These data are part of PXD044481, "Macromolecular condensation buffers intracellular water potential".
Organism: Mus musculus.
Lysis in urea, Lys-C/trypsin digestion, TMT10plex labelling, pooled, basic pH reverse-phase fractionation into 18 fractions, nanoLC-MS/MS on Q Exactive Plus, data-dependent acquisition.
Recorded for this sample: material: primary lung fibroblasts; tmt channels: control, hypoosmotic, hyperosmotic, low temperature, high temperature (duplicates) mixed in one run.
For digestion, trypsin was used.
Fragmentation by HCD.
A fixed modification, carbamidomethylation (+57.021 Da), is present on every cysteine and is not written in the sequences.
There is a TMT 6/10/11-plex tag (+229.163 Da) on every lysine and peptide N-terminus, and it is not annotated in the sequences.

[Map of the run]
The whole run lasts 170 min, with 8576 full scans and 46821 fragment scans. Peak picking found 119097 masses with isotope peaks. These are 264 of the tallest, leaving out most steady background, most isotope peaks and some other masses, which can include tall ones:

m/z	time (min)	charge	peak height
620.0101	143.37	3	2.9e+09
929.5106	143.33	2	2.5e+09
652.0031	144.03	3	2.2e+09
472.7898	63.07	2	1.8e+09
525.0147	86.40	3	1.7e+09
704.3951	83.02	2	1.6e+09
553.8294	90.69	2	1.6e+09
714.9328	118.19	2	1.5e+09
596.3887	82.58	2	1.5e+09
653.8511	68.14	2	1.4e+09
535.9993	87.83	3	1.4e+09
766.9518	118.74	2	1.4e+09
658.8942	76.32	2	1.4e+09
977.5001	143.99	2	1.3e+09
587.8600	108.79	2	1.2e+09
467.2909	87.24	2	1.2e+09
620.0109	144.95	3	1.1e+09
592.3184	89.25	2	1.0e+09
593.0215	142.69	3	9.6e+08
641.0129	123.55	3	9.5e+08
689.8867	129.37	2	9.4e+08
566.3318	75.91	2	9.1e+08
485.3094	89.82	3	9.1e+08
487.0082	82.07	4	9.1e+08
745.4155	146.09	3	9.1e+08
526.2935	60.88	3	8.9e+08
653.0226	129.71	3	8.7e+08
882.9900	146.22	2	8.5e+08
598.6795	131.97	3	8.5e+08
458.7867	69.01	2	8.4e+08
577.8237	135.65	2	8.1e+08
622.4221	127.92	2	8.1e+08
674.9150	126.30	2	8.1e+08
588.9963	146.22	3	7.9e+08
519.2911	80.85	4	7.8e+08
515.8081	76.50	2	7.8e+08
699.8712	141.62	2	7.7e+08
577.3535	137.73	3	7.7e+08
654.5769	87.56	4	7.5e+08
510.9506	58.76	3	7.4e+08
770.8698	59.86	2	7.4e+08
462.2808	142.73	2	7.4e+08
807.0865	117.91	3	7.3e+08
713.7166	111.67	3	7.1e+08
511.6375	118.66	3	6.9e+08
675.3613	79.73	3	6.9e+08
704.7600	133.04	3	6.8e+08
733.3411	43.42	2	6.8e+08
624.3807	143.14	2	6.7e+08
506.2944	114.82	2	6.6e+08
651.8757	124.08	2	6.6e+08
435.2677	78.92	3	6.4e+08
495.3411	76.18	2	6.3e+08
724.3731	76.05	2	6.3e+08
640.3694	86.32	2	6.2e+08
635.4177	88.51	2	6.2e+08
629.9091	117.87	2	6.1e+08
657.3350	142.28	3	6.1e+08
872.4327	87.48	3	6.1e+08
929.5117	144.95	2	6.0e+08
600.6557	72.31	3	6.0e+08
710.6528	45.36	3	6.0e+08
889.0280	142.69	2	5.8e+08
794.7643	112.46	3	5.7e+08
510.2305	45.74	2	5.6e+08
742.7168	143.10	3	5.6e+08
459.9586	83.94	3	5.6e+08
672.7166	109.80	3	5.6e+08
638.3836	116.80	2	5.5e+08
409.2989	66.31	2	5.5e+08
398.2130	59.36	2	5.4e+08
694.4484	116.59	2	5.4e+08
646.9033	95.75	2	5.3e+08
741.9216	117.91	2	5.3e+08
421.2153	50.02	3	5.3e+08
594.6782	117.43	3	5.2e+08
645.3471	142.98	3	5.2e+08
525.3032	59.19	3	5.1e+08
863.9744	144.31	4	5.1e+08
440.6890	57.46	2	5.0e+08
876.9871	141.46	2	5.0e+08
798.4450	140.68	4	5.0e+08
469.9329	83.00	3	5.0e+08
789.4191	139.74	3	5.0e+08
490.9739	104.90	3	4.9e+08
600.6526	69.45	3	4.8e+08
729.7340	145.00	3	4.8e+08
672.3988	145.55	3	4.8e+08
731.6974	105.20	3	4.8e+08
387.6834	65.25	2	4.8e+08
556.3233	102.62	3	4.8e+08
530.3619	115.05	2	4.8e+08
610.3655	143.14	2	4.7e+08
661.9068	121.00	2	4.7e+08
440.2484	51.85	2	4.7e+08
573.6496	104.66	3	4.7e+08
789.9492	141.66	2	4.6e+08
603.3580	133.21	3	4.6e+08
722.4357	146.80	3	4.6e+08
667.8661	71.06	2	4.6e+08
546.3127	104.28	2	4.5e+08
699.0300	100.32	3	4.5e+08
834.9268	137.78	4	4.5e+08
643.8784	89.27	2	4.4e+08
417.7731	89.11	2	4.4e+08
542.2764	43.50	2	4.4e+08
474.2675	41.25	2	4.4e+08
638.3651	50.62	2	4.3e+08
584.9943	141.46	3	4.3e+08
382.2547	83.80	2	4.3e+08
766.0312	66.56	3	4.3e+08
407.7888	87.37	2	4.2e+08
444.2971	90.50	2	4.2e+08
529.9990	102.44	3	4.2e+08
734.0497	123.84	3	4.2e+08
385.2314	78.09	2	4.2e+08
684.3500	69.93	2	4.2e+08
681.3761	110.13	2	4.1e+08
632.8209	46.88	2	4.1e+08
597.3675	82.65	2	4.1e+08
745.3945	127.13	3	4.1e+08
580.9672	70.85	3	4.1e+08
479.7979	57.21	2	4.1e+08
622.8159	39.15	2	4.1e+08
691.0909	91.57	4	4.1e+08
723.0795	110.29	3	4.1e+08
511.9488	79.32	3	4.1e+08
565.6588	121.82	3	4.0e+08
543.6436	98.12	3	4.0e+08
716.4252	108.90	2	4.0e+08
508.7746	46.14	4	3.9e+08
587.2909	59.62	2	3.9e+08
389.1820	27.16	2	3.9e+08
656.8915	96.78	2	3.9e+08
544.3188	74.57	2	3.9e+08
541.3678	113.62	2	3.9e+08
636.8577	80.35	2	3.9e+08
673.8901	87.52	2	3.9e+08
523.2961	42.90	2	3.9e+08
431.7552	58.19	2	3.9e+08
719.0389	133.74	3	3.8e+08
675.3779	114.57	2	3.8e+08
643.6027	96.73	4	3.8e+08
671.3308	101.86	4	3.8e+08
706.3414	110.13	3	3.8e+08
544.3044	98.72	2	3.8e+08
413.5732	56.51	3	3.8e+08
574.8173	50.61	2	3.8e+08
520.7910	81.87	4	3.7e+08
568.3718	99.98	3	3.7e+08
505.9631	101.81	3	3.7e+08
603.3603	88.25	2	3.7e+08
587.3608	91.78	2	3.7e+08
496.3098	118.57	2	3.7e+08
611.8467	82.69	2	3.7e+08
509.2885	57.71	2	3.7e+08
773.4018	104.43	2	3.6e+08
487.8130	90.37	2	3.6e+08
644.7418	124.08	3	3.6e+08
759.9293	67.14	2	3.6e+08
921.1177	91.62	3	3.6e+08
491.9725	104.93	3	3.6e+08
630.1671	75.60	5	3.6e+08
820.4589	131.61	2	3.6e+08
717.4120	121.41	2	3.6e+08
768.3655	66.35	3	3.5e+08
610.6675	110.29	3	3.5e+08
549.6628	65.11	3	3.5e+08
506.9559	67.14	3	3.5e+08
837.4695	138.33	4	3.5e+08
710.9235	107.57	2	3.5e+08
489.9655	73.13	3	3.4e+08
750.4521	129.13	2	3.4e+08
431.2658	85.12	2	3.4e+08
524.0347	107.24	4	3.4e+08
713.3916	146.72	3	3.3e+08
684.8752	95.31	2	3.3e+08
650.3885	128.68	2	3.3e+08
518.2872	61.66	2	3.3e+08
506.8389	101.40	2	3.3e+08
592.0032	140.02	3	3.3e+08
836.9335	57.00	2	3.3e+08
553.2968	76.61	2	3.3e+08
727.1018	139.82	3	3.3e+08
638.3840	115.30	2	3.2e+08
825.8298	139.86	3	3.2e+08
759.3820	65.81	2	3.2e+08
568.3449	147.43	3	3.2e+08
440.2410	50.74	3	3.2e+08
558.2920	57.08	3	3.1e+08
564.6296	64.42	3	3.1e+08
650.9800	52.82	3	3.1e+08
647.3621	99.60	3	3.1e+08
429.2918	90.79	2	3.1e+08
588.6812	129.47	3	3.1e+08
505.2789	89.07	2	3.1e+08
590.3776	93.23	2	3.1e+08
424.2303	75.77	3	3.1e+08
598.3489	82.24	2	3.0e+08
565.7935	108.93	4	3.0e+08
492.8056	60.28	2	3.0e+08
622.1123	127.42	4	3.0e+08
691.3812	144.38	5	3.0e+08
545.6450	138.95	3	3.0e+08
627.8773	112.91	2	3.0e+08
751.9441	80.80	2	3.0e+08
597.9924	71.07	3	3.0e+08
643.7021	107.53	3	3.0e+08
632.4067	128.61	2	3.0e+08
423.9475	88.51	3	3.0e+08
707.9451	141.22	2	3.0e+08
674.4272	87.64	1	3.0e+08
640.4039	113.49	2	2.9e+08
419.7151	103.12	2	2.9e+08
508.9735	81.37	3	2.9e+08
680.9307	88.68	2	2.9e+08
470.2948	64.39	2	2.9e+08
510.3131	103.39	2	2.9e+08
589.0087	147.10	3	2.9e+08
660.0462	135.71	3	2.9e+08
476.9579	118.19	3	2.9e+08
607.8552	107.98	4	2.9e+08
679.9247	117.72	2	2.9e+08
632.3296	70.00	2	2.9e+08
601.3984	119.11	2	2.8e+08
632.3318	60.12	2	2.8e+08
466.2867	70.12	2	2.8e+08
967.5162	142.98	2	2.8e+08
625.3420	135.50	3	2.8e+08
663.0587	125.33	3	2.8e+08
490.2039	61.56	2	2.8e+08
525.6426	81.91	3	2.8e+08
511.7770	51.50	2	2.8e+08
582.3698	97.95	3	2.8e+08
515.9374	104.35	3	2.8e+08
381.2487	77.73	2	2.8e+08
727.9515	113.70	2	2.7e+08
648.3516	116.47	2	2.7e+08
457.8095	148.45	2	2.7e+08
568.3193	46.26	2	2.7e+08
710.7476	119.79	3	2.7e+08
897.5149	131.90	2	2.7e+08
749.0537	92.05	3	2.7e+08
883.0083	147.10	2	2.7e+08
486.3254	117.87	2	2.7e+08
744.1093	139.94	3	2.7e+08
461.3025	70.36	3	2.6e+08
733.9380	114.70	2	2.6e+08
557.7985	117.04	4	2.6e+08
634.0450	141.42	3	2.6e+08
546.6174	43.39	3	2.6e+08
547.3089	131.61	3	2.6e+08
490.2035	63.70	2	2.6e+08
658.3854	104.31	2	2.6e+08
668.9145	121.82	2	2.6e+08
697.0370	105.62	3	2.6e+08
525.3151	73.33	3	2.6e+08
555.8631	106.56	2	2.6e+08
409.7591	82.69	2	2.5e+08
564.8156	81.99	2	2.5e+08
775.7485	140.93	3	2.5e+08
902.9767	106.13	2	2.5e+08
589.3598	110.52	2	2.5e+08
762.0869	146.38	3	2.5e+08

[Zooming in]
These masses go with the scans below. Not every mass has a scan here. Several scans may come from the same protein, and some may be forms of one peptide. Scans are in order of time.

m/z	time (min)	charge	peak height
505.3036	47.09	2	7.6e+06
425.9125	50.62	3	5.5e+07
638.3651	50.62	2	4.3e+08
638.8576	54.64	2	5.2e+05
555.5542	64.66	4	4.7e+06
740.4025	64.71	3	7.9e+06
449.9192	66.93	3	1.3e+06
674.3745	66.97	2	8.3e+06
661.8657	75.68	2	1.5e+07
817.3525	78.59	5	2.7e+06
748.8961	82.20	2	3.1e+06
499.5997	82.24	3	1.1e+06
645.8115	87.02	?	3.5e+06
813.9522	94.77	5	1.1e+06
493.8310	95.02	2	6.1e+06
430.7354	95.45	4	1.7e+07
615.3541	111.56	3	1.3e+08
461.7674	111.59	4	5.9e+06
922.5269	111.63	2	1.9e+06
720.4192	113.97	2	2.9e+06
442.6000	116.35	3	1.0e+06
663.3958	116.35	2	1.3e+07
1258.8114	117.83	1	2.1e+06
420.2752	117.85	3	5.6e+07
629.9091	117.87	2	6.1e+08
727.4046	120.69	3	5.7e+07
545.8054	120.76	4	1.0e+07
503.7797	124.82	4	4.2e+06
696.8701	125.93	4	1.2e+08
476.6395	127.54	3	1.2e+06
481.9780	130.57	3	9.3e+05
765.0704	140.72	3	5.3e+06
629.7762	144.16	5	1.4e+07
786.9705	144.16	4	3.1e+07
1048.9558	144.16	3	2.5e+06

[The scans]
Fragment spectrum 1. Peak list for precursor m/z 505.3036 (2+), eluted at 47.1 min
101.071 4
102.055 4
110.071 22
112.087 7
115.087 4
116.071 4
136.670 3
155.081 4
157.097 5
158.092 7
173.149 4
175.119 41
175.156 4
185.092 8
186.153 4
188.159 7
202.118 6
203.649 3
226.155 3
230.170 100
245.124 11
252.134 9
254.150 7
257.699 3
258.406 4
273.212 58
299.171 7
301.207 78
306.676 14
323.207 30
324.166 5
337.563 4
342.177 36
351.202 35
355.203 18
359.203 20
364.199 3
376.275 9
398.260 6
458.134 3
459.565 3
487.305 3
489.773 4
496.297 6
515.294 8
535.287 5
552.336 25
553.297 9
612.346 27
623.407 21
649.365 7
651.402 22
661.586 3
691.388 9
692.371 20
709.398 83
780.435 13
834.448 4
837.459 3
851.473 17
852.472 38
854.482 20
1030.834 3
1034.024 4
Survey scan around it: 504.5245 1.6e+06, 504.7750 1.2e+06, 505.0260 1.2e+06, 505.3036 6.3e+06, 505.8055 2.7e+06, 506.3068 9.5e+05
Rank 1: APPGVPSR
Estimated confidence: almost certain
Could also be: none
Protein: a variant or close relative of Dynamin-1 (Dnm1, P39053)
Fragment ions: {"175.119": "y1", "359.203": "y3", "515.294": "y5", "612.346": "y6", "306.676": "y6²⁺", "709.398": "y7", "355.203": "y7²⁺", "301.207": "b1", "398.260": "b2", "552.336": "b4", "651.402": "b5", "158.092": "y1-NH3", "245.124": "y2-NH3", "342.177": "y3-NH3", "691.388": "y7-H2O", "692.371": "y7-NH3", "273.212": "a1", "623.407": "a5", "496.297": "precursor-H2O²⁺", "155.081": "internal PG", "157.097": "internal GV", "185.092": "internal PS", "252.134": "internal PPG", "254.150": "internal PGV", "351.202": "internal PPGV", "535.287": "internal PPGVPS", "112.087": "imm(R-NH3)", "230.170": "whole tag"}

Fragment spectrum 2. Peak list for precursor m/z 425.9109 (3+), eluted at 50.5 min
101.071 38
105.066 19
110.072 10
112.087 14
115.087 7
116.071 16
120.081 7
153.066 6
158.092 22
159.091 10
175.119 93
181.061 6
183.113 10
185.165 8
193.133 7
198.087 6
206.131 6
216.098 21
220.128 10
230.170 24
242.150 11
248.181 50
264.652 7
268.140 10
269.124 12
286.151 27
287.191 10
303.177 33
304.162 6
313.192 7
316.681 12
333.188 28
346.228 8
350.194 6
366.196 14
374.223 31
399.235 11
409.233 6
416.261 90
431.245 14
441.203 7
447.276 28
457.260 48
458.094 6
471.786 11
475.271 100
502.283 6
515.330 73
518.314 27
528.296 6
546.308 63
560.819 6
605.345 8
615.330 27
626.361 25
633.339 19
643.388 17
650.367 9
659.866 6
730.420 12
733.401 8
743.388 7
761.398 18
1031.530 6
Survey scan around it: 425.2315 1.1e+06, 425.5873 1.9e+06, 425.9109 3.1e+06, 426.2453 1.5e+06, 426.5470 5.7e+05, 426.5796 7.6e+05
Rank 1: GSTASQVLQR
Estimated confidence: almost certain
Could also be: none
Protein: Solute carrier family 25 member 3 (Slc25a3, Q8VEM8)
Fragment ions: {"175.119": "y1", "303.177": "y2", "416.261": "y3", "515.330": "y4", "643.388": "y5", "730.420": "y6", "287.191": "b1", "374.223": "b2", "475.271": "b3", "546.308": "b4", "633.339": "b5", "761.398": "b6", "158.092": "y1-NH3", "286.151": "y2-NH3", "399.235": "y3-NH3", "626.361": "y5-NH3", "457.260": "b3-H2O", "528.296": "b4-H2O", "615.330": "b5-H2O", "743.388": "b6-H2O", "346.228": "a2", "447.276": "a3", "518.314": "a4", "605.345": "a5", "733.401": "a6", "198.087": "internal SQ-H2O", "216.098": "internal SQ", "242.150": "internal LQ", "101.071": "imm(Q)", "112.087": "imm(R-NH3)", "230.170": "whole tag"}

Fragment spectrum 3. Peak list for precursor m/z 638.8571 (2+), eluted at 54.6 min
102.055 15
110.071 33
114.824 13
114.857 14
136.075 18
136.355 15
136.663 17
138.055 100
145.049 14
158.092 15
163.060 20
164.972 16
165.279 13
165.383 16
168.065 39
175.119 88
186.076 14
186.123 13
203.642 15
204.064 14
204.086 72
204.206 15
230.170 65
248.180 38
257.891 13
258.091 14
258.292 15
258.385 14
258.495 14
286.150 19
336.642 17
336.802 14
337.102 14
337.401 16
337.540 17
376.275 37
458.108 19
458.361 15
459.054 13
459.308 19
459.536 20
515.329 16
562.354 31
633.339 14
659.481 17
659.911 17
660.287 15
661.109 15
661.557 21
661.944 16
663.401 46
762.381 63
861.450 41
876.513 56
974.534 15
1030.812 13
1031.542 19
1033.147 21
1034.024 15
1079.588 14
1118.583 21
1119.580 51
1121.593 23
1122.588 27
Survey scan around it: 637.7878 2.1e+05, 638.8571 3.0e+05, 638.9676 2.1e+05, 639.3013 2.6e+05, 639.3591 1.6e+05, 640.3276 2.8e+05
Compared with scan 2, the neutral mass is about 0.99 Da heavier. The peaks in common include scan 2's b5, y1 and y4. Shifted by that mass: that scan's b6 to 762.381.
Rank 1: GSTASQ[Deamidated]VLQR
Estimated confidence: almost certain
Could also be: none
Protein: Solute carrier family 25 member 3 (Slc25a3, Q8VEM8)
Fragment ions: {"175.119": "y1", "515.329": "y4", "633.339": "b5", "762.381": "b6", "861.450": "b7", "974.534": "b8", "158.092": "y1-NH3", "286.150": "y2-NH3", "230.170": "whole tag"}

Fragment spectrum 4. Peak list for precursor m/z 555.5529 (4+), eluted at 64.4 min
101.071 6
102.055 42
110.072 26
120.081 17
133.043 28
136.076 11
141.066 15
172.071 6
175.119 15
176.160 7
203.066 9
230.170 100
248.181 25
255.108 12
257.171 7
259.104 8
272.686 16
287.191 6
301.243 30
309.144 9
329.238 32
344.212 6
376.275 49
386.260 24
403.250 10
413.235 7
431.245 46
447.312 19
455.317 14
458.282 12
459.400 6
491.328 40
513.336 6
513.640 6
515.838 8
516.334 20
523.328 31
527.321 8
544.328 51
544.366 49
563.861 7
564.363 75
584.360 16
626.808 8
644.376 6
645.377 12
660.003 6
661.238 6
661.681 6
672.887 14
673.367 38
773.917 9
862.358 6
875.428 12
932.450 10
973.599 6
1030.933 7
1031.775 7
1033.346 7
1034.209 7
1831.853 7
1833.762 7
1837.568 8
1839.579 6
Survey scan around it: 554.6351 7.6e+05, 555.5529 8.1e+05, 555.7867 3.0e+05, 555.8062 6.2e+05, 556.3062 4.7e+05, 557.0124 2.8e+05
Rank 1: GGSLESDGCPKEPAK
Estimated confidence: almost certain
Could also be: none
Protein: Methyl-CpG-binding protein 2 (Mecp2, Q9Z2D6)
Fragment ions: {"376.275": "y1", "447.312": "y2", "544.366": "y3", "272.686": "y3²⁺", "515.838": "y5²⁺", "564.363": "y6²⁺", "644.376": "y7²⁺", "672.887": "y8²⁺", "773.917": "y10²⁺", "287.191": "b1", "344.212": "b2", "431.245": "b3", "544.328": "b4", "673.367": "b5", "875.428": "b7", "932.450": "b8", "413.235": "b3-H2O", "403.250": "a3", "516.334": "a4", "645.377": "a5", "584.360": "internal PKE", "102.055": "imm(E)", "133.043": "imm(C(cam))", "230.170": "whole tag"}

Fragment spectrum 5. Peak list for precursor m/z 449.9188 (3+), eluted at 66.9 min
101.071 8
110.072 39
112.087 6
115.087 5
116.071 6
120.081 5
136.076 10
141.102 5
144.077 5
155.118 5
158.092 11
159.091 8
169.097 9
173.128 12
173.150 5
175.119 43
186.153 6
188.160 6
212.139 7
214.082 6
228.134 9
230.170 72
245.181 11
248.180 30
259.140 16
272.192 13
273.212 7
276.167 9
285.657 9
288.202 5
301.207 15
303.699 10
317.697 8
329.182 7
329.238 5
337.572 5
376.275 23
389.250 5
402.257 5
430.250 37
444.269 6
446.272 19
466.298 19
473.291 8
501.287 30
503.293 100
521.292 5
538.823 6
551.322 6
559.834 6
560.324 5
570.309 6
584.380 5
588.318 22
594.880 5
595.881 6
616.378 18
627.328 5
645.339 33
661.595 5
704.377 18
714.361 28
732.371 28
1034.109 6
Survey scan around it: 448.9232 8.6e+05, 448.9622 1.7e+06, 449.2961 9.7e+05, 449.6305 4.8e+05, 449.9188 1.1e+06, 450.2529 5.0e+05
Rank 1: AEASGSLGGLTR
Estimated confidence: almost certain
Could also be: none
Protein: Threonine--tRNA ligase, mitochondrial (Tars2, Q3UQ84)
Fragment ions: {"175.119": "y1", "276.167": "y2", "389.250": "y3", "446.272": "y4", "503.293": "y5", "616.378": "y6", "301.207": "b1", "430.250": "b2", "501.287": "b3", "588.318": "b4", "645.339": "b5", "732.371": "b6", "158.092": "y1-NH3", "259.140": "y2-NH3", "570.309": "b4-H2O", "627.328": "b5-H2O", "714.361": "b6-H2O", "273.212": "a1", "402.257": "a2", "473.291": "a3", "560.324": "a4", "704.377": "a6", "228.134": "internal LGG", "329.182": "internal GGLT", "112.087": "imm(R-NH3)", "230.170": "whole tag"}

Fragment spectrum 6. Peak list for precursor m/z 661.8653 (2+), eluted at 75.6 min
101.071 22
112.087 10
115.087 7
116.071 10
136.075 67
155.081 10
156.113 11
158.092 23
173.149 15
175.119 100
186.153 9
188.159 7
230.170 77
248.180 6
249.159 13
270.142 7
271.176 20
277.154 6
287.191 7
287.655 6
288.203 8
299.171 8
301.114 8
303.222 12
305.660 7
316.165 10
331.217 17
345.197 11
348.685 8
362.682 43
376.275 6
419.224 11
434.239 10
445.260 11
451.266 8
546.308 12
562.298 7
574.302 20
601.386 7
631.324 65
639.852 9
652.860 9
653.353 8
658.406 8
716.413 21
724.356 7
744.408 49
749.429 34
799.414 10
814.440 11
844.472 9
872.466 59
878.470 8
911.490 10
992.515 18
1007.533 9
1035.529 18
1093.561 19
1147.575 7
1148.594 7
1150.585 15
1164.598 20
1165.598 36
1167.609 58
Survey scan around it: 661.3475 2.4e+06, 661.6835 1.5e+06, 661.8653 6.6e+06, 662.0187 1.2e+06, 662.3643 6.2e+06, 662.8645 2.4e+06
Rank 1: R[Deamidated]DELQYLR
Estimated confidence: highly likely
Could also be: none
Protein: Sorting nexin-14 (Snx14, Q8BHY8)
Fragment ions: {"175.119": "y1", "288.203": "y2", "451.266": "y3", "631.324": "b3", "744.408": "b4", "872.466": "b5", "1035.529": "b6", "158.092": "y1-NH3", "271.176": "y2-NH3", "434.239": "y3-NH3", "562.298": "y4-NH3", "716.413": "a4", "844.472": "a5", "1007.533": "a6", "652.860": "precursor-H2O²⁺", "653.353": "precursor-NH3²⁺", "101.071": "imm(Q)", "112.087": "imm(R-NH3)", "136.075": "imm(Y)", "230.170": "whole tag"}

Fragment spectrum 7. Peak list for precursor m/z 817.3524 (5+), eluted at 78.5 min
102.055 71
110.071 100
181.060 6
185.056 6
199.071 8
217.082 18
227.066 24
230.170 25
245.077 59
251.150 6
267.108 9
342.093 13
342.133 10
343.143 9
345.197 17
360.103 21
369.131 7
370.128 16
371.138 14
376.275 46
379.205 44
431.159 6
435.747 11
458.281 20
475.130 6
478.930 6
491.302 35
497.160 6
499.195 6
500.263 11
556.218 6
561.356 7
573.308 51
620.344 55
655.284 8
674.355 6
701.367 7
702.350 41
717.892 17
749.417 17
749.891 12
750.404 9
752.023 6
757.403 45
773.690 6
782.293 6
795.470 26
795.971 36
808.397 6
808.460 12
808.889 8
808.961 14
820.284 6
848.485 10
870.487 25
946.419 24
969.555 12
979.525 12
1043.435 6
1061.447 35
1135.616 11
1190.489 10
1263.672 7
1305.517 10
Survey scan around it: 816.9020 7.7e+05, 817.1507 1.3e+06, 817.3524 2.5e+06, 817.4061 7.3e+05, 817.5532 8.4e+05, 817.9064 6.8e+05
Rank 1: DLDEDEDEDEDDVGEHEDDHPGM[Oxidation]EVVLHEDK as its M+2 isotope
Estimated confidence: about even
Could also be: DLDEDEDEDEDDVGEHEDDHP[Oxidation]GMEVVLHEDK as its M+2 isotope (about even)
Protein: 116 kDa U5 small nuclear ribonucleoprotein component (Eftud2, O08810)
Fragment ions, taking the likeliest candidate: {"376.275": "y1", "491.302": "y2", "620.344": "y3", "757.403": "y4", "379.205": "y4²⁺", "870.487": "y5", "435.747": "y5²⁺", "969.555": "y6", "701.367": "y10²⁺", "749.891": "y11²⁺", "500.263": "y11³⁺", "345.197": "b1", "458.281": "b2", "573.308": "b3", "702.350": "b4", "946.419": "b6", "1061.447": "b7", "1190.489": "b8", "1305.517": "b9", "717.892": "y11-CH4SO²⁺", "1043.435": "b7-H2O", "674.355": "a4", "217.082": "internal DE-CO", "227.066": "internal DE-H2O", "245.077": "internal DE", "251.150": "internal LH", "267.108": "internal EH", "342.093": "internal DED-H2O", "360.103": "internal DED", "431.159": "internal PGM[Oxidation]E", "475.130": "internal DEDD", "497.160": "internal HEDD", "102.055": "imm(E)", "110.071": "imm(H)", "230.170": "whole tag"}

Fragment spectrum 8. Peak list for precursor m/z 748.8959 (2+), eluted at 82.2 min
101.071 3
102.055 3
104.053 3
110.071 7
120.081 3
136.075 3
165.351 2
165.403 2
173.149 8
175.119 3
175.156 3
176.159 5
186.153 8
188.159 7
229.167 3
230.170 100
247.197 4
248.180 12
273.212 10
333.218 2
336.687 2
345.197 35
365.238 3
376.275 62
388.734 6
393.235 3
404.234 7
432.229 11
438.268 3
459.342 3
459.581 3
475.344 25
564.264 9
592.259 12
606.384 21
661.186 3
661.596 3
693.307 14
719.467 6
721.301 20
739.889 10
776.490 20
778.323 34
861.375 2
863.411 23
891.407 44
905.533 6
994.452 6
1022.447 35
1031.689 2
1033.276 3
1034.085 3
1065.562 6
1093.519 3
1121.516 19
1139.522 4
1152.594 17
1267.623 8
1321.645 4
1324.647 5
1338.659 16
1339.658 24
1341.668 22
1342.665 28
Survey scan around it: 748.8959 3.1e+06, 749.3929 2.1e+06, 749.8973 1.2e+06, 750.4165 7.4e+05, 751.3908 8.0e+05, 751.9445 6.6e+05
Rank 1: DSCEGLMVK
Estimated confidence: almost certain
Could also be: none
Protein: DNA ligase 1 (Lig1, P37913)
Fragment ions: {"376.275": "y1", "475.344": "y2", "606.384": "y3", "719.467": "y4", "776.490": "y5", "905.533": "y6", "1065.562": "y7", "1152.594": "y8", "345.197": "b1", "432.229": "b2", "592.259": "b3", "721.301": "b4", "778.323": "b5", "891.407": "b6", "1022.447": "b7", "1121.516": "b8", "404.234": "a2", "564.264": "a3", "693.307": "a4", "863.411": "a6", "994.452": "a7", "1093.519": "a8", "739.889": "precursor-H2O²⁺", "102.055": "imm(E)", "104.053": "imm(M)", "230.170": "whole tag"}

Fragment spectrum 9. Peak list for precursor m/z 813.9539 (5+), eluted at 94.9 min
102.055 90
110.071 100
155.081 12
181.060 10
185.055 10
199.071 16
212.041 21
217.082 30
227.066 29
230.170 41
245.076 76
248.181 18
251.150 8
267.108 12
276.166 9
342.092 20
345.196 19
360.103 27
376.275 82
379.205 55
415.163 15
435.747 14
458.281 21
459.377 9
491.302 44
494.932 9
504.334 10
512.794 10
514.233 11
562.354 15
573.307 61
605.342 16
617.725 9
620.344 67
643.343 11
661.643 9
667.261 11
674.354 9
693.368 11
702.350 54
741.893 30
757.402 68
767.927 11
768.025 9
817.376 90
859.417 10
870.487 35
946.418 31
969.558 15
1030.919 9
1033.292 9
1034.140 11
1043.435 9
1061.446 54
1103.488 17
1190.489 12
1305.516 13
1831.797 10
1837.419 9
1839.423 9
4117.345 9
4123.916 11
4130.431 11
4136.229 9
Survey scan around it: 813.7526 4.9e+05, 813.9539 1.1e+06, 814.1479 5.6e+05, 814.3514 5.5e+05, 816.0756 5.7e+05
Rank 1: DLDEDEDEDEDDVGEHEDDHPGMEVVLHEDK as its M+1 isotope
Estimated confidence: almost certain
Could also be: none
Protein: 116 kDa U5 small nuclear ribonucleoprotein component (Eftud2, O08810)
Fragment ions: {"376.275": "y1", "491.302": "y2", "620.344": "y3", "757.402": "y4", "379.205": "y4²⁺", "870.487": "y5", "435.747": "y5²⁺", "969.558": "y6", "693.368": "y10²⁺", "741.893": "y11²⁺", "494.932": "y11³⁺", "768.025": "y18³⁺", "345.196": "b1", "458.281": "b2", "573.307": "b3", "702.350": "b4", "817.376": "b5", "946.418": "b6", "1061.446": "b7", "1190.489": "b8", "1305.516": "b9", "859.417": "y13-NH3²⁺", "1043.435": "b7-H2O", "674.354": "a4", "155.081": "internal PG", "217.082": "internal DE-CO", "227.066": "internal DE-H2O", "245.076": "internal DE", "251.150": "internal LH", "267.108": "internal EH", "342.092": "internal DED-H2O", "360.103": "internal DED", "415.163": "internal PGME", "514.233": "internal PGMEV", "102.055": "imm(E)", "110.071": "imm(H)", "230.170": "whole tag"}

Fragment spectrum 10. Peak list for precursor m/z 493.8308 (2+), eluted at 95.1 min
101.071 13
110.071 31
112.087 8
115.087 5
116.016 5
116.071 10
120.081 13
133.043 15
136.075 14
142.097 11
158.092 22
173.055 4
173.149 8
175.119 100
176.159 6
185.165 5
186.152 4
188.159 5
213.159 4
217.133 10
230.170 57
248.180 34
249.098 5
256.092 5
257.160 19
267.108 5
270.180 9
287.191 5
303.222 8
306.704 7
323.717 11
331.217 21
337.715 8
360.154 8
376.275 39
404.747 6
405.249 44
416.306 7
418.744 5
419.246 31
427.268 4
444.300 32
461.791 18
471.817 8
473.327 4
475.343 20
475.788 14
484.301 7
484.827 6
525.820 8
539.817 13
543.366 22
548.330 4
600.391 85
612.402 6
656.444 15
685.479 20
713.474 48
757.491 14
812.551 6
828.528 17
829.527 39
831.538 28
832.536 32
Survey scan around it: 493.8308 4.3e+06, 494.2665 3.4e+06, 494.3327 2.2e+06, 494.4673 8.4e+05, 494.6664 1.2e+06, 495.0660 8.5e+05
Rank 1: TLVGLVR
Estimated confidence: almost certain
Could also be: none
Protein: Exportin-7 (Xpo7, Q9EPK7)
Fragment ions: {"175.119": "y1", "656.444": "y6", "331.217": "b1", "444.300": "b2", "543.366": "b3", "600.391": "b4", "713.474": "b5", "158.092": "y1-NH3", "257.160": "y2-NH3", "427.268": "y4-NH3", "303.222": "a1", "416.306": "a2", "685.479": "a5", "484.827": "precursor-H2O²⁺", "270.180": "internal LVG", "112.087": "imm(R-NH3)", "230.170": "whole tag"}

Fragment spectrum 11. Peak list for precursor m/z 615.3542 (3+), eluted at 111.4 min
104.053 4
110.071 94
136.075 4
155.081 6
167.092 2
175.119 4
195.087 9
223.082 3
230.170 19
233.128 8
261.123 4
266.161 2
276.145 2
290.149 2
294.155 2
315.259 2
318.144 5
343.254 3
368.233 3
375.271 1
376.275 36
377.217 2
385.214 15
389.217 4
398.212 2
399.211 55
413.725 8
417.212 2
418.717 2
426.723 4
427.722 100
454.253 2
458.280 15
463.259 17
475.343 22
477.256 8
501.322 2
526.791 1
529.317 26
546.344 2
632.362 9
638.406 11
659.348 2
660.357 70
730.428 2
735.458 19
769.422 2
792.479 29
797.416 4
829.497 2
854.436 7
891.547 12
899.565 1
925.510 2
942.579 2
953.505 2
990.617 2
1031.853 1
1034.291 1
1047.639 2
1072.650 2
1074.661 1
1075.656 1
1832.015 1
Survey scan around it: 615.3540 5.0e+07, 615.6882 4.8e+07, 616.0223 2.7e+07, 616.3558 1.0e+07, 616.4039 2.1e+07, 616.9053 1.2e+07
Rank 1: IDAMHGVVGPYVK
Estimated confidence: almost certain
Could also be: none
Protein: Phosphoglucomutase-1 (Pgm1, Q9D0F9)
Fragment ions: {"376.275": "y1", "475.343": "y2", "638.406": "y3", "735.458": "y4", "368.233": "y4²⁺", "792.479": "y5", "891.547": "y6", "990.617": "y7", "1047.639": "y8", "343.254": "b1", "458.280": "b2", "529.317": "b3", "660.357": "b4", "797.416": "b5", "399.211": "b5²⁺", "854.436": "b6", "427.722": "b6²⁺", "953.505": "b7", "477.256": "b7²⁺", "526.791": "b8²⁺", "418.717": "b6-H2O²⁺", "315.259": "a1", "501.322": "a3", "632.362": "a4", "769.422": "a5", "925.510": "a7", "155.081": "internal GP", "167.092": "internal HG-CO", "195.087": "internal HG", "233.128": "internal PY-CO", "261.123": "internal PY", "294.155": "internal HGV", "318.144": "internal GPY", "417.212": "internal VGPY", "104.053": "imm(M)", "110.071": "imm(H)", "136.075": "imm(Y)", "230.170": "whole tag"}

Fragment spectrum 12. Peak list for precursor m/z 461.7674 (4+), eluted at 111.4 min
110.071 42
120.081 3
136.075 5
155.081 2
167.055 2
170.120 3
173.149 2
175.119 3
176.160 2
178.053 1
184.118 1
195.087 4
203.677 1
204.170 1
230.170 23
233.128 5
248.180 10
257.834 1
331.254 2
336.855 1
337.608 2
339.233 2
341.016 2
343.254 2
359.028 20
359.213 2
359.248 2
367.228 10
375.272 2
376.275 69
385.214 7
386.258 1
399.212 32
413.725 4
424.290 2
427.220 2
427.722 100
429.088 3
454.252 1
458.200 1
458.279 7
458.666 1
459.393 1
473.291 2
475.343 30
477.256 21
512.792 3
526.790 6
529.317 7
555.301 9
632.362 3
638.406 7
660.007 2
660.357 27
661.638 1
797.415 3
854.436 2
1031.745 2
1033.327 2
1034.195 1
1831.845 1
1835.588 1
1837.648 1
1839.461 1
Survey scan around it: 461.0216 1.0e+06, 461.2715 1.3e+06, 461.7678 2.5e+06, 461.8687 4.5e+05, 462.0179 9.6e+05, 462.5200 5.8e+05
The same neutral mass as scan 11, in a different charge state and at about the same time. The peaks in common include that scan's b5²⁺, b6, b6²⁺, b7²⁺, b8²⁺, y1, y2 and y3.
Rank 1: IDAMHGVVGPYVK
Estimated confidence: almost certain
Could also be: none
Protein: Phosphoglucomutase-1 (Pgm1, Q9D0F9)
Fragment ions: {"376.275": "y1", "475.343": "y2", "638.406": "y3", "343.254": "b1", "458.279": "b2", "529.317": "b3", "660.357": "b4", "797.415": "b5", "399.212": "b5²⁺", "854.436": "b6", "427.722": "b6²⁺", "477.256": "b7²⁺", "526.790": "b8²⁺", "555.301": "b9²⁺", "359.248": "y1-NH3", "632.362": "a4", "155.081": "internal GP", "195.087": "internal HG", "110.071": "imm(H)", "136.075": "imm(Y)", "230.170": "whole tag"}

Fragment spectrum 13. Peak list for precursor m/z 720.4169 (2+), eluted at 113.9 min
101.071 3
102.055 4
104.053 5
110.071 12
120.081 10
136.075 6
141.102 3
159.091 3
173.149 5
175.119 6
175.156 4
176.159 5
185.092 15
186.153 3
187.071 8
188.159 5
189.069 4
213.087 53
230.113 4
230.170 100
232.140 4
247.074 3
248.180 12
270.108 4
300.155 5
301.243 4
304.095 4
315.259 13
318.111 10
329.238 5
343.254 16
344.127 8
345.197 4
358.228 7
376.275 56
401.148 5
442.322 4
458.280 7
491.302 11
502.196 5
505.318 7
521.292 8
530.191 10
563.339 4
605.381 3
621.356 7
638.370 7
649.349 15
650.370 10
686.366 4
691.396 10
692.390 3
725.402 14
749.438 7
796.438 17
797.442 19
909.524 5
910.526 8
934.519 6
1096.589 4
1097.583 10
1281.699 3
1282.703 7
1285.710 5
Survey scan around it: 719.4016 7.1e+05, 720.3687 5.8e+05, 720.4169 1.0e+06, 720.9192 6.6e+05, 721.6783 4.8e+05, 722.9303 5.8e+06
Rank 1: IYGSVWEK
Estimated confidence: almost certain
Could also be: none
Protein: Sphingomyelin synthase-related protein 1 (Samd8, Q9DA37)
Fragment ions: {"376.275": "y1", "505.318": "y2", "691.396": "y3", "934.519": "y6", "1097.583": "y7", "343.254": "b1", "563.339": "b3", "650.370": "b4", "749.438": "b5", "315.259": "a1", "102.055": "imm(E)", "136.075": "imm(Y)", "159.091": "imm(W)", "230.170": "whole tag"}

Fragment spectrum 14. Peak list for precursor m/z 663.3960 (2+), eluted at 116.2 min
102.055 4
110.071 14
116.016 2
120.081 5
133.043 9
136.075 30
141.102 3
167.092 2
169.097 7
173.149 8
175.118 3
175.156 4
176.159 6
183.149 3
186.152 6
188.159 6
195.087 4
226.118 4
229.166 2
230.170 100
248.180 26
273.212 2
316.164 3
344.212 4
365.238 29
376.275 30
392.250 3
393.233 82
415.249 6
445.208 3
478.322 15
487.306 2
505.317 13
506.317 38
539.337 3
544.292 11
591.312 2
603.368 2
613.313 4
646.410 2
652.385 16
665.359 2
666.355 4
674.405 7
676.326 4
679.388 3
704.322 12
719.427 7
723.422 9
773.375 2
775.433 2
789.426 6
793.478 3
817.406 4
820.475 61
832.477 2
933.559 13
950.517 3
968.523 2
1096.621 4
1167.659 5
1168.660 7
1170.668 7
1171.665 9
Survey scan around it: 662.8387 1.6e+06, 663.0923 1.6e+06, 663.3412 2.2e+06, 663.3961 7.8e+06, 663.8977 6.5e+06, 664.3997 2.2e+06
Rank 1: YLPAFEK
Estimated confidence: almost certain
Could also be: none
Protein: Glutathione S-transferase A1 (Gsta1, P13745) (or a close relative)
Fragment ions: {"376.275": "y1", "505.317": "y2", "652.385": "y3", "723.422": "y4", "820.475": "y5", "933.559": "y6", "393.233": "b1", "506.317": "b2", "603.368": "b3", "674.405": "b4", "950.517": "b6", "487.306": "y2-H2O", "365.238": "a1", "478.322": "a2", "646.410": "a4", "141.102": "internal PA-CO", "169.097": "internal PA", "316.164": "internal PAF", "445.208": "internal PAFE", "102.055": "imm(E)", "120.081": "imm(F)", "136.075": "imm(Y)", "230.170": "whole tag"}

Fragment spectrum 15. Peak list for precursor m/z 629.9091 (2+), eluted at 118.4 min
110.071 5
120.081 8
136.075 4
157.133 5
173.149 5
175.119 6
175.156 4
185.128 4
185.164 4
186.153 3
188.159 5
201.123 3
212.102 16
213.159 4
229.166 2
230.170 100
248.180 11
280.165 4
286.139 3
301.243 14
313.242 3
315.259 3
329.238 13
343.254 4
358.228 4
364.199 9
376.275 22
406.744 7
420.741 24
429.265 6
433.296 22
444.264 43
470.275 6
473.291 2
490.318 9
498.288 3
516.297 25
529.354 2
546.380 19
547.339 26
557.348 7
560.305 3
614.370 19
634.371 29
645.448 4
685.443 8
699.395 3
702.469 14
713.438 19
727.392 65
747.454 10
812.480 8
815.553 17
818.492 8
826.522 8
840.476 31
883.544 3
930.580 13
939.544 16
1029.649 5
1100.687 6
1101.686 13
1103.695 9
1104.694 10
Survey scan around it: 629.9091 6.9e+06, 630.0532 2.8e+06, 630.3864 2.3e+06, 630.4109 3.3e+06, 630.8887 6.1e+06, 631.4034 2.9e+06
Rank 1: VDLGVLGK
Estimated confidence: almost certain
Could also be: none
Protein: Phosphoglucomutase-1 (Pgm1, Q9D0F9)
Fragment ions: {"376.275": "y1", "433.296": "y2", "546.380": "y3", "645.448": "y4", "702.469": "y5", "815.553": "y6", "930.580": "y7", "329.238": "b1", "444.264": "b2", "557.348": "b3", "614.370": "b4", "713.438": "b5", "826.522": "b6", "883.544": "b7", "685.443": "y5-NH3", "301.243": "a1", "529.354": "a3", "286.139": "internal DLG", "230.170": "whole tag"}

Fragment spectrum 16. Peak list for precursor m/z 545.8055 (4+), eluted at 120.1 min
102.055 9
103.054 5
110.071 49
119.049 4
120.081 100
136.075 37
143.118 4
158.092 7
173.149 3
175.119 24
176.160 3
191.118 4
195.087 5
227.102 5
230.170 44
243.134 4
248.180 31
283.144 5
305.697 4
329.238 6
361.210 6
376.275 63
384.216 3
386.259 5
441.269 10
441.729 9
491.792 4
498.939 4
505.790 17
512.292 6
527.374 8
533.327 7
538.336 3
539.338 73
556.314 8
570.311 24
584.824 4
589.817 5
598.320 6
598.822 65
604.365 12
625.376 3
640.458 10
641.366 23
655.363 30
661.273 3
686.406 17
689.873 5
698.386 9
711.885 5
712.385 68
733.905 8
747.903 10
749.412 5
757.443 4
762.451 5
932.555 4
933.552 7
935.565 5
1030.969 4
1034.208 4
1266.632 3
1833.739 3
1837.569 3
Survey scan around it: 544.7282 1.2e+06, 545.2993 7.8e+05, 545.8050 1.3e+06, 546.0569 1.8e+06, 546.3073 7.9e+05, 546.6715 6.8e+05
Rank 1: MYKEEGLNAFYK
Estimated confidence: almost certain
Could also be: none
Protein: Solute carrier family 25 member 3 (Slc25a3, Q8VEM8)
Fragment ions: {"376.275": "y1", "539.338": "y2", "686.406": "y3", "757.443": "y4", "361.210": "b1", "441.269": "b3²⁺", "505.790": "b4²⁺", "570.311": "b5²⁺", "598.822": "b6²⁺", "655.363": "b7²⁺", "712.385": "b8²⁺", "747.903": "b9²⁺", "589.817": "b6-H2O²⁺", "102.055": "imm(E)", "120.081": "imm(F)", "136.075": "imm(Y)", "230.170": "whole tag"}

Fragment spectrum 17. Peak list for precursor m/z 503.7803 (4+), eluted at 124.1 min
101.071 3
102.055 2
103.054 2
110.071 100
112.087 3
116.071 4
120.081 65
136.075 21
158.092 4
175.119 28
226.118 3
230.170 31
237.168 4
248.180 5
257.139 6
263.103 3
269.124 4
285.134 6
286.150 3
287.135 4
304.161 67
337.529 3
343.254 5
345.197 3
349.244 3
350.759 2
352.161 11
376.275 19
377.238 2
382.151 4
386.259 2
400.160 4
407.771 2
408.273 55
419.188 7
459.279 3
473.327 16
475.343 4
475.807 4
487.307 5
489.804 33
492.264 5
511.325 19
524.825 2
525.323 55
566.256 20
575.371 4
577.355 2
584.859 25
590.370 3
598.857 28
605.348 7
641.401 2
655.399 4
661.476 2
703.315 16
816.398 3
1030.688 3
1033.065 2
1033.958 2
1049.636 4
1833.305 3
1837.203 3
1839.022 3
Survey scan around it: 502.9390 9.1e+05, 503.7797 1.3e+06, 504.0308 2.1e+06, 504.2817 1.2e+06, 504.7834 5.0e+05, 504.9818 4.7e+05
Rank 1: LKDYAFIHFDER
Estimated confidence: almost certain
Could also be: none
Protein: Heterogeneous nuclear ribonucleoprotein Q (Syncrip, Q7TMK9)
Fragment ions: {"175.119": "y1", "304.161": "y2", "419.188": "y3", "566.256": "y4", "703.315": "y5", "352.161": "y5²⁺", "816.398": "y6", "343.254": "b1", "350.759": "b2²⁺", "408.273": "b3²⁺", "489.804": "b4²⁺", "1049.636": "b5", "525.323": "b5²⁺", "598.857": "b6²⁺", "655.399": "b7²⁺", "158.092": "y1-NH3", "286.150": "y2-H2O", "287.135": "y2-NH3", "257.139": "internal HF-CO", "263.103": "internal FD", "285.134": "internal HF", "400.160": "internal HFD", "102.055": "imm(E)", "110.071": "imm(H)", "112.087": "imm(R-NH3)", "120.081": "imm(F)", "136.075": "imm(Y)", "230.170": "whole tag"}

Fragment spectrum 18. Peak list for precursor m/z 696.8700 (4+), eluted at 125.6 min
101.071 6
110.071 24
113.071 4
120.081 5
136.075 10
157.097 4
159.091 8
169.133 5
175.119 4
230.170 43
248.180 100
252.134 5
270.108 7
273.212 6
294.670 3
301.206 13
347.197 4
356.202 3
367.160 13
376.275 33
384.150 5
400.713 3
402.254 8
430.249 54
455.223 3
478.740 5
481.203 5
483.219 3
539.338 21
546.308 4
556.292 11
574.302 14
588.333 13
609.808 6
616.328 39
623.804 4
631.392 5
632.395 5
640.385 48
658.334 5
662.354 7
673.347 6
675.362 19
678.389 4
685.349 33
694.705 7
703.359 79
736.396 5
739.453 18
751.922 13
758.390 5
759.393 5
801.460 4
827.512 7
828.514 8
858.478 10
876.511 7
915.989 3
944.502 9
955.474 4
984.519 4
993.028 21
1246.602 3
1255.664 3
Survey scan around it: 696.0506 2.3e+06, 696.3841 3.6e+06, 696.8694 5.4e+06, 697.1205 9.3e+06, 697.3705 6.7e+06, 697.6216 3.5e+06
Rank 1: no reliable match

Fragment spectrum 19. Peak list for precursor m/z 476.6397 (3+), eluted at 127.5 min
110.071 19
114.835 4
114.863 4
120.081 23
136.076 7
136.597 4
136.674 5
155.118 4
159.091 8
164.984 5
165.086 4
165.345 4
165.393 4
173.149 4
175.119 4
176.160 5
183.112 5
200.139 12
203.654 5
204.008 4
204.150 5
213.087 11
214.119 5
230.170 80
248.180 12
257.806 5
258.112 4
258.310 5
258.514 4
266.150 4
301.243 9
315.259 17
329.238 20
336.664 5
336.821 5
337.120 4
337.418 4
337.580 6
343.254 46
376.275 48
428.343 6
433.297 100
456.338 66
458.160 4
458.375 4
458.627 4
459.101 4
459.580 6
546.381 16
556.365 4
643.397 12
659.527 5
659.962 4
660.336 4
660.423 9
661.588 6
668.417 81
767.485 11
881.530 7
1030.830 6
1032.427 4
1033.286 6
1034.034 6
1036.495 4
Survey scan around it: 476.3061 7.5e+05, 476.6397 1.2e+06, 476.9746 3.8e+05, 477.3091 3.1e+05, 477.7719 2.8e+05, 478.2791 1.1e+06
Rank 1: ILPDVNLGK as its M+1 isotope
Estimated confidence: almost certain
Could also be: none
Protein: Sorting nexin-14 (Snx14, Q8BHY8)
Fragment ions: {"376.275": "y1", "433.297": "y2", "546.381": "y3", "660.423": "y4", "343.254": "b1", "456.338": "b2", "668.417": "b4", "767.485": "b5", "881.530": "b6", "643.397": "y4-NH3", "315.259": "a1", "428.343": "a2", "213.087": "internal PD", "214.119": "internal VN", "230.170": "whole tag"}

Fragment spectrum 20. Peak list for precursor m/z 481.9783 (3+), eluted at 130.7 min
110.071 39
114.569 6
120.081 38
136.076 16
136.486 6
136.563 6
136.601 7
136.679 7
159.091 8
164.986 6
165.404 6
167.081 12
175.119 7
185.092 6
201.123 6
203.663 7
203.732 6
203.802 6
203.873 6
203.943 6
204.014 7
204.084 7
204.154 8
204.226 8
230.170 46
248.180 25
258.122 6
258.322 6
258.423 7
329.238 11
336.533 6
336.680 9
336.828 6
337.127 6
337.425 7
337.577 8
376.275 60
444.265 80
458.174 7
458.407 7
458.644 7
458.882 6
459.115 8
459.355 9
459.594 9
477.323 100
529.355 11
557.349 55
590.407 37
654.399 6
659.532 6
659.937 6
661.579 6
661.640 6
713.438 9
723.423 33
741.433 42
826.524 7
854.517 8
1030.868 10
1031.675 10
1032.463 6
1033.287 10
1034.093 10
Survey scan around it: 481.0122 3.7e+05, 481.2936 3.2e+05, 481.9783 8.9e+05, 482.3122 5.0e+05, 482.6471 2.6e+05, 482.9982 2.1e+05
Rank 1: VDIPSIITK
Estimated confidence: almost certain
Could also be: none
Protein: Sorting nexin-14 (Snx14, Q8BHY8)
Fragment ions: {"376.275": "y1", "477.323": "y2", "590.407": "y3", "329.238": "b1", "444.265": "b2", "557.349": "b3", "654.399": "b4", "741.433": "b5", "854.517": "b6", "723.423": "b5-H2O", "529.355": "a3", "713.438": "a5", "826.524": "a6", "167.081": "internal PS-H2O", "185.092": "internal PS", "201.123": "internal SI", "230.170": "whole tag"}

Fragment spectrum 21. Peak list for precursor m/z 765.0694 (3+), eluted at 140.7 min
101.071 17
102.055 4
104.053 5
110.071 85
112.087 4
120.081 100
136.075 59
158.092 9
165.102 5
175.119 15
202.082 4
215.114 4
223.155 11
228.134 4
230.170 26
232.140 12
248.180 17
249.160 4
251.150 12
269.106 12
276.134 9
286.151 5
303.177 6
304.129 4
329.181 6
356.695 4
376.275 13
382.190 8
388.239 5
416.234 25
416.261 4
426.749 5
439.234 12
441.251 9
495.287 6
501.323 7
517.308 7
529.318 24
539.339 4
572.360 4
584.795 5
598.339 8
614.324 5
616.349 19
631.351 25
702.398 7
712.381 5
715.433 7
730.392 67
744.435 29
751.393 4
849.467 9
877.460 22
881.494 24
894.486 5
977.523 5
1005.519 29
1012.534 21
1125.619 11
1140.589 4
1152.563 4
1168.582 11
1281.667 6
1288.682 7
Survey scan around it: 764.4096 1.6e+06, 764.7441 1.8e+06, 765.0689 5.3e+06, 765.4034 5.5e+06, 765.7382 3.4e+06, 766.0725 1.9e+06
Rank 1: GEISNFQYLMHLNTLAGR
Estimated confidence: almost certain
Could also be: none
Protein: WD repeat and FYVE domain-containing protein 3 (Wdfy3, Q6VNB8)
Fragment ions: {"175.119": "y1", "232.140": "y2", "303.177": "y3", "416.261": "y4", "517.308": "y5", "631.351": "y6", "744.435": "y7", "881.494": "y8", "441.251": "y8²⁺", "1012.534": "y9", "1125.619": "y10", "1288.682": "y11", "416.234": "b2", "529.318": "b3", "616.349": "b4", "730.392": "b5", "877.460": "b6", "1005.519": "b7", "1168.582": "b8", "1281.667": "b9", "158.092": "y1-NH3", "215.114": "y2-NH3", "286.151": "y3-NH3", "614.324": "y6-NH3", "598.339": "b4-H2O", "712.381": "b5-H2O", "388.239": "a2", "501.323": "a3", "702.398": "a5", "849.467": "a6", "977.523": "a7", "1140.589": "a8", "202.082": "internal SN", "223.155": "internal HL-CO", "228.134": "internal LN", "251.150": "internal HL", "269.106": "internal MH", "276.134": "internal FQ", "329.181": "internal LNT", "382.190": "internal LMH", "101.071": "imm(Q)", "102.055": "imm(E)", "104.053": "imm(M)", "110.071": "imm(H)", "112.087": "imm(R-NH3)", "120.081": "imm(F)", "136.075": "imm(Y)", "230.170": "whole tag"}

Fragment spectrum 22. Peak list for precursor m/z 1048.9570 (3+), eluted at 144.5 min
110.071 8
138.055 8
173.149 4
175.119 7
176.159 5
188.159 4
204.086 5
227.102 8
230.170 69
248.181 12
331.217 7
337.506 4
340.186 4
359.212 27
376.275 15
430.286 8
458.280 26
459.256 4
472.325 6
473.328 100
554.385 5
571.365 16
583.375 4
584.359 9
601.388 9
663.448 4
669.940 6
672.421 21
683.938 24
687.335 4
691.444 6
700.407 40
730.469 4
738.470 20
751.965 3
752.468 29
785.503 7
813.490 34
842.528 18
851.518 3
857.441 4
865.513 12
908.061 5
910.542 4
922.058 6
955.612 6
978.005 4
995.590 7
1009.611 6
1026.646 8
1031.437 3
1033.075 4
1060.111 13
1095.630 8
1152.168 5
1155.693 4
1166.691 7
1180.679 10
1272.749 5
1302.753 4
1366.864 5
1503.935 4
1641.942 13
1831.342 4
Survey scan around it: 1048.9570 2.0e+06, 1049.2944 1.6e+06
Rank 1: EVIELPVKHPELFEALGIAQPK
Estimated confidence: almost certain
Could also be: none
Protein: 26S proteasome regulatory subunit 8 (Psmc5, P62196)
Fragment ions: {"376.275": "y1", "473.328": "y2", "601.388": "y3", "672.421": "y4", "785.503": "y5", "842.528": "y6", "955.612": "y7", "1026.646": "y8", "1155.693": "y9", "1302.753": "y10", "1641.942": "y13", "1166.691": "y17²⁺", "359.212": "b1", "458.280": "b2", "571.365": "b3", "700.407": "b4", "813.490": "b5", "910.542": "b6", "1009.611": "b7", "1366.864": "b8", "683.938": "b8²⁺", "1503.935": "b9", "752.468": "b9²⁺", "865.513": "b11²⁺", "922.058": "b12²⁺", "995.590": "b13²⁺", "1060.111": "b14²⁺", "1095.630": "b15²⁺", "1152.168": "b16²⁺", "1180.679": "b17²⁺", "1272.749": "b19²⁺", "583.375": "y3-H2O", "584.359": "y3-NH3", "331.217": "a1", "430.286": "a2", "227.102": "internal PE", "340.186": "internal ELP", "554.385": "internal PVK", "687.335": "internal PELFEA", "691.444": "internal PVKH", "110.071": "imm(H)", "230.170": "whole tag"}

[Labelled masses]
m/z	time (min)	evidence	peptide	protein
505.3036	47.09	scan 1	APPGVPSR	a variant or close relative of Dnm1
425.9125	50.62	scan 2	GSTASQVLQR	Slc25a3
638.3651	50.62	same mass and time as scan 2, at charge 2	GSTASQVLQR	Slc25a3
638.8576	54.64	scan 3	GSTASQ[Deamidated]VLQR	Slc25a3
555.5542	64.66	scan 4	GGSLESDGCPKEPAK	Mecp2
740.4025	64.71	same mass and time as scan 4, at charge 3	GGSLESDGCPKEPAK	Mecp2
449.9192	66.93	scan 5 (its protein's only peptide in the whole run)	AEASGSLGGLTR	Tars2 (rests on one peptide)
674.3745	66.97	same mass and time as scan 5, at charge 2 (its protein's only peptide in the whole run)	AEASGSLGGLTR	Tars2 (rests on one peptide)
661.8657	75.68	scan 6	R[Deamidated]DELQYLR	Snx14
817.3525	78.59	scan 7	DLDEDEDEDEDDVGEHEDDHPGM[Oxidation]EVVLHEDK as its M+2 isotope (site uncertain)	Eftud2
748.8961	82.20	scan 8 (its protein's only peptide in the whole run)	DSCEGLMVK	Lig1 (rests on one peptide)
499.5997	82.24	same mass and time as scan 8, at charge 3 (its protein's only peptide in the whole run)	DSCEGLMVK	Lig1 (rests on one peptide)
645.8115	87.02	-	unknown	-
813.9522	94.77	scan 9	DLDEDEDEDEDDVGEHEDDHPGMEVVLHEDK as its M+1 isotope	Eftud2
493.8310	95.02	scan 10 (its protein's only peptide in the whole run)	TLVGLVR	Xpo7 (rests on one peptide)
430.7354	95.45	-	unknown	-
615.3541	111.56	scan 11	IDAMHGVVGPYVK	Pgm1
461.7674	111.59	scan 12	IDAMHGVVGPYVK	Pgm1
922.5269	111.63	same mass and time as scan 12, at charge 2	IDAMHGVVGPYVK	Pgm1
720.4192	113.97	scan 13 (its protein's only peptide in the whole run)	IYGSVWEK	Samd8 (rests on one peptide)
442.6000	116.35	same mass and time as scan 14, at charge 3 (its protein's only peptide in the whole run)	YLPAFEK	Gsta1 (or a close relative) (rests on one peptide)
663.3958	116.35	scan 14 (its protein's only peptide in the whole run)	YLPAFEK	Gsta1 (or a close relative) (rests on one peptide)
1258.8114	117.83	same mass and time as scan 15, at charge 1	VDLGVLGK	Pgm1
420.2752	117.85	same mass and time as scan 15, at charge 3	VDLGVLGK	Pgm1
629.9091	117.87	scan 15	VDLGVLGK	Pgm1
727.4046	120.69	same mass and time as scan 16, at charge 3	MYKEEGLNAFYK	Slc25a3
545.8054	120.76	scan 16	MYKEEGLNAFYK	Slc25a3
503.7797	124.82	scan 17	LKDYAFIHFDER	Syncrip
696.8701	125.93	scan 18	unknown	-
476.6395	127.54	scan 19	ILPDVNLGK as its M+1 isotope	Snx14
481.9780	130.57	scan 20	VDIPSIITK	Snx14
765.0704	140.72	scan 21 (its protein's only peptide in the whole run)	GEISNFQYLMHLNTLAGR	Wdfy3 (rests on one peptide)
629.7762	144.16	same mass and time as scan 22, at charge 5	EVIELPVKHPELFEALGIAQPK	Psmc5
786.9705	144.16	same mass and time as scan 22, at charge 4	EVIELPVKHPELFEALGIAQPK	Psmc5
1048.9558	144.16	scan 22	EVIELPVKHPELFEALGIAQPK	Psmc5

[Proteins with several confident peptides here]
- Scans 2, 3 and 16: 2 peptides of Solute carrier family 25 member 3 (Slc25a3, Q8VEM8). These scans cover residues 202-213 and 291-300 of its 357 residues.
- Scans 6, 19 and 20: 3 peptides of Sorting nexin-14 (Snx14, Q8BHY8). These scans cover residues 211-219, 265-272 and 714-722 of its 964 residues.
- Scans 11, 12 and 15: 2 peptides of Phosphoglucomutase-1 (Pgm1, Q9D0F9). These scans cover residues 165-172 and 222-234 of its 562 residues.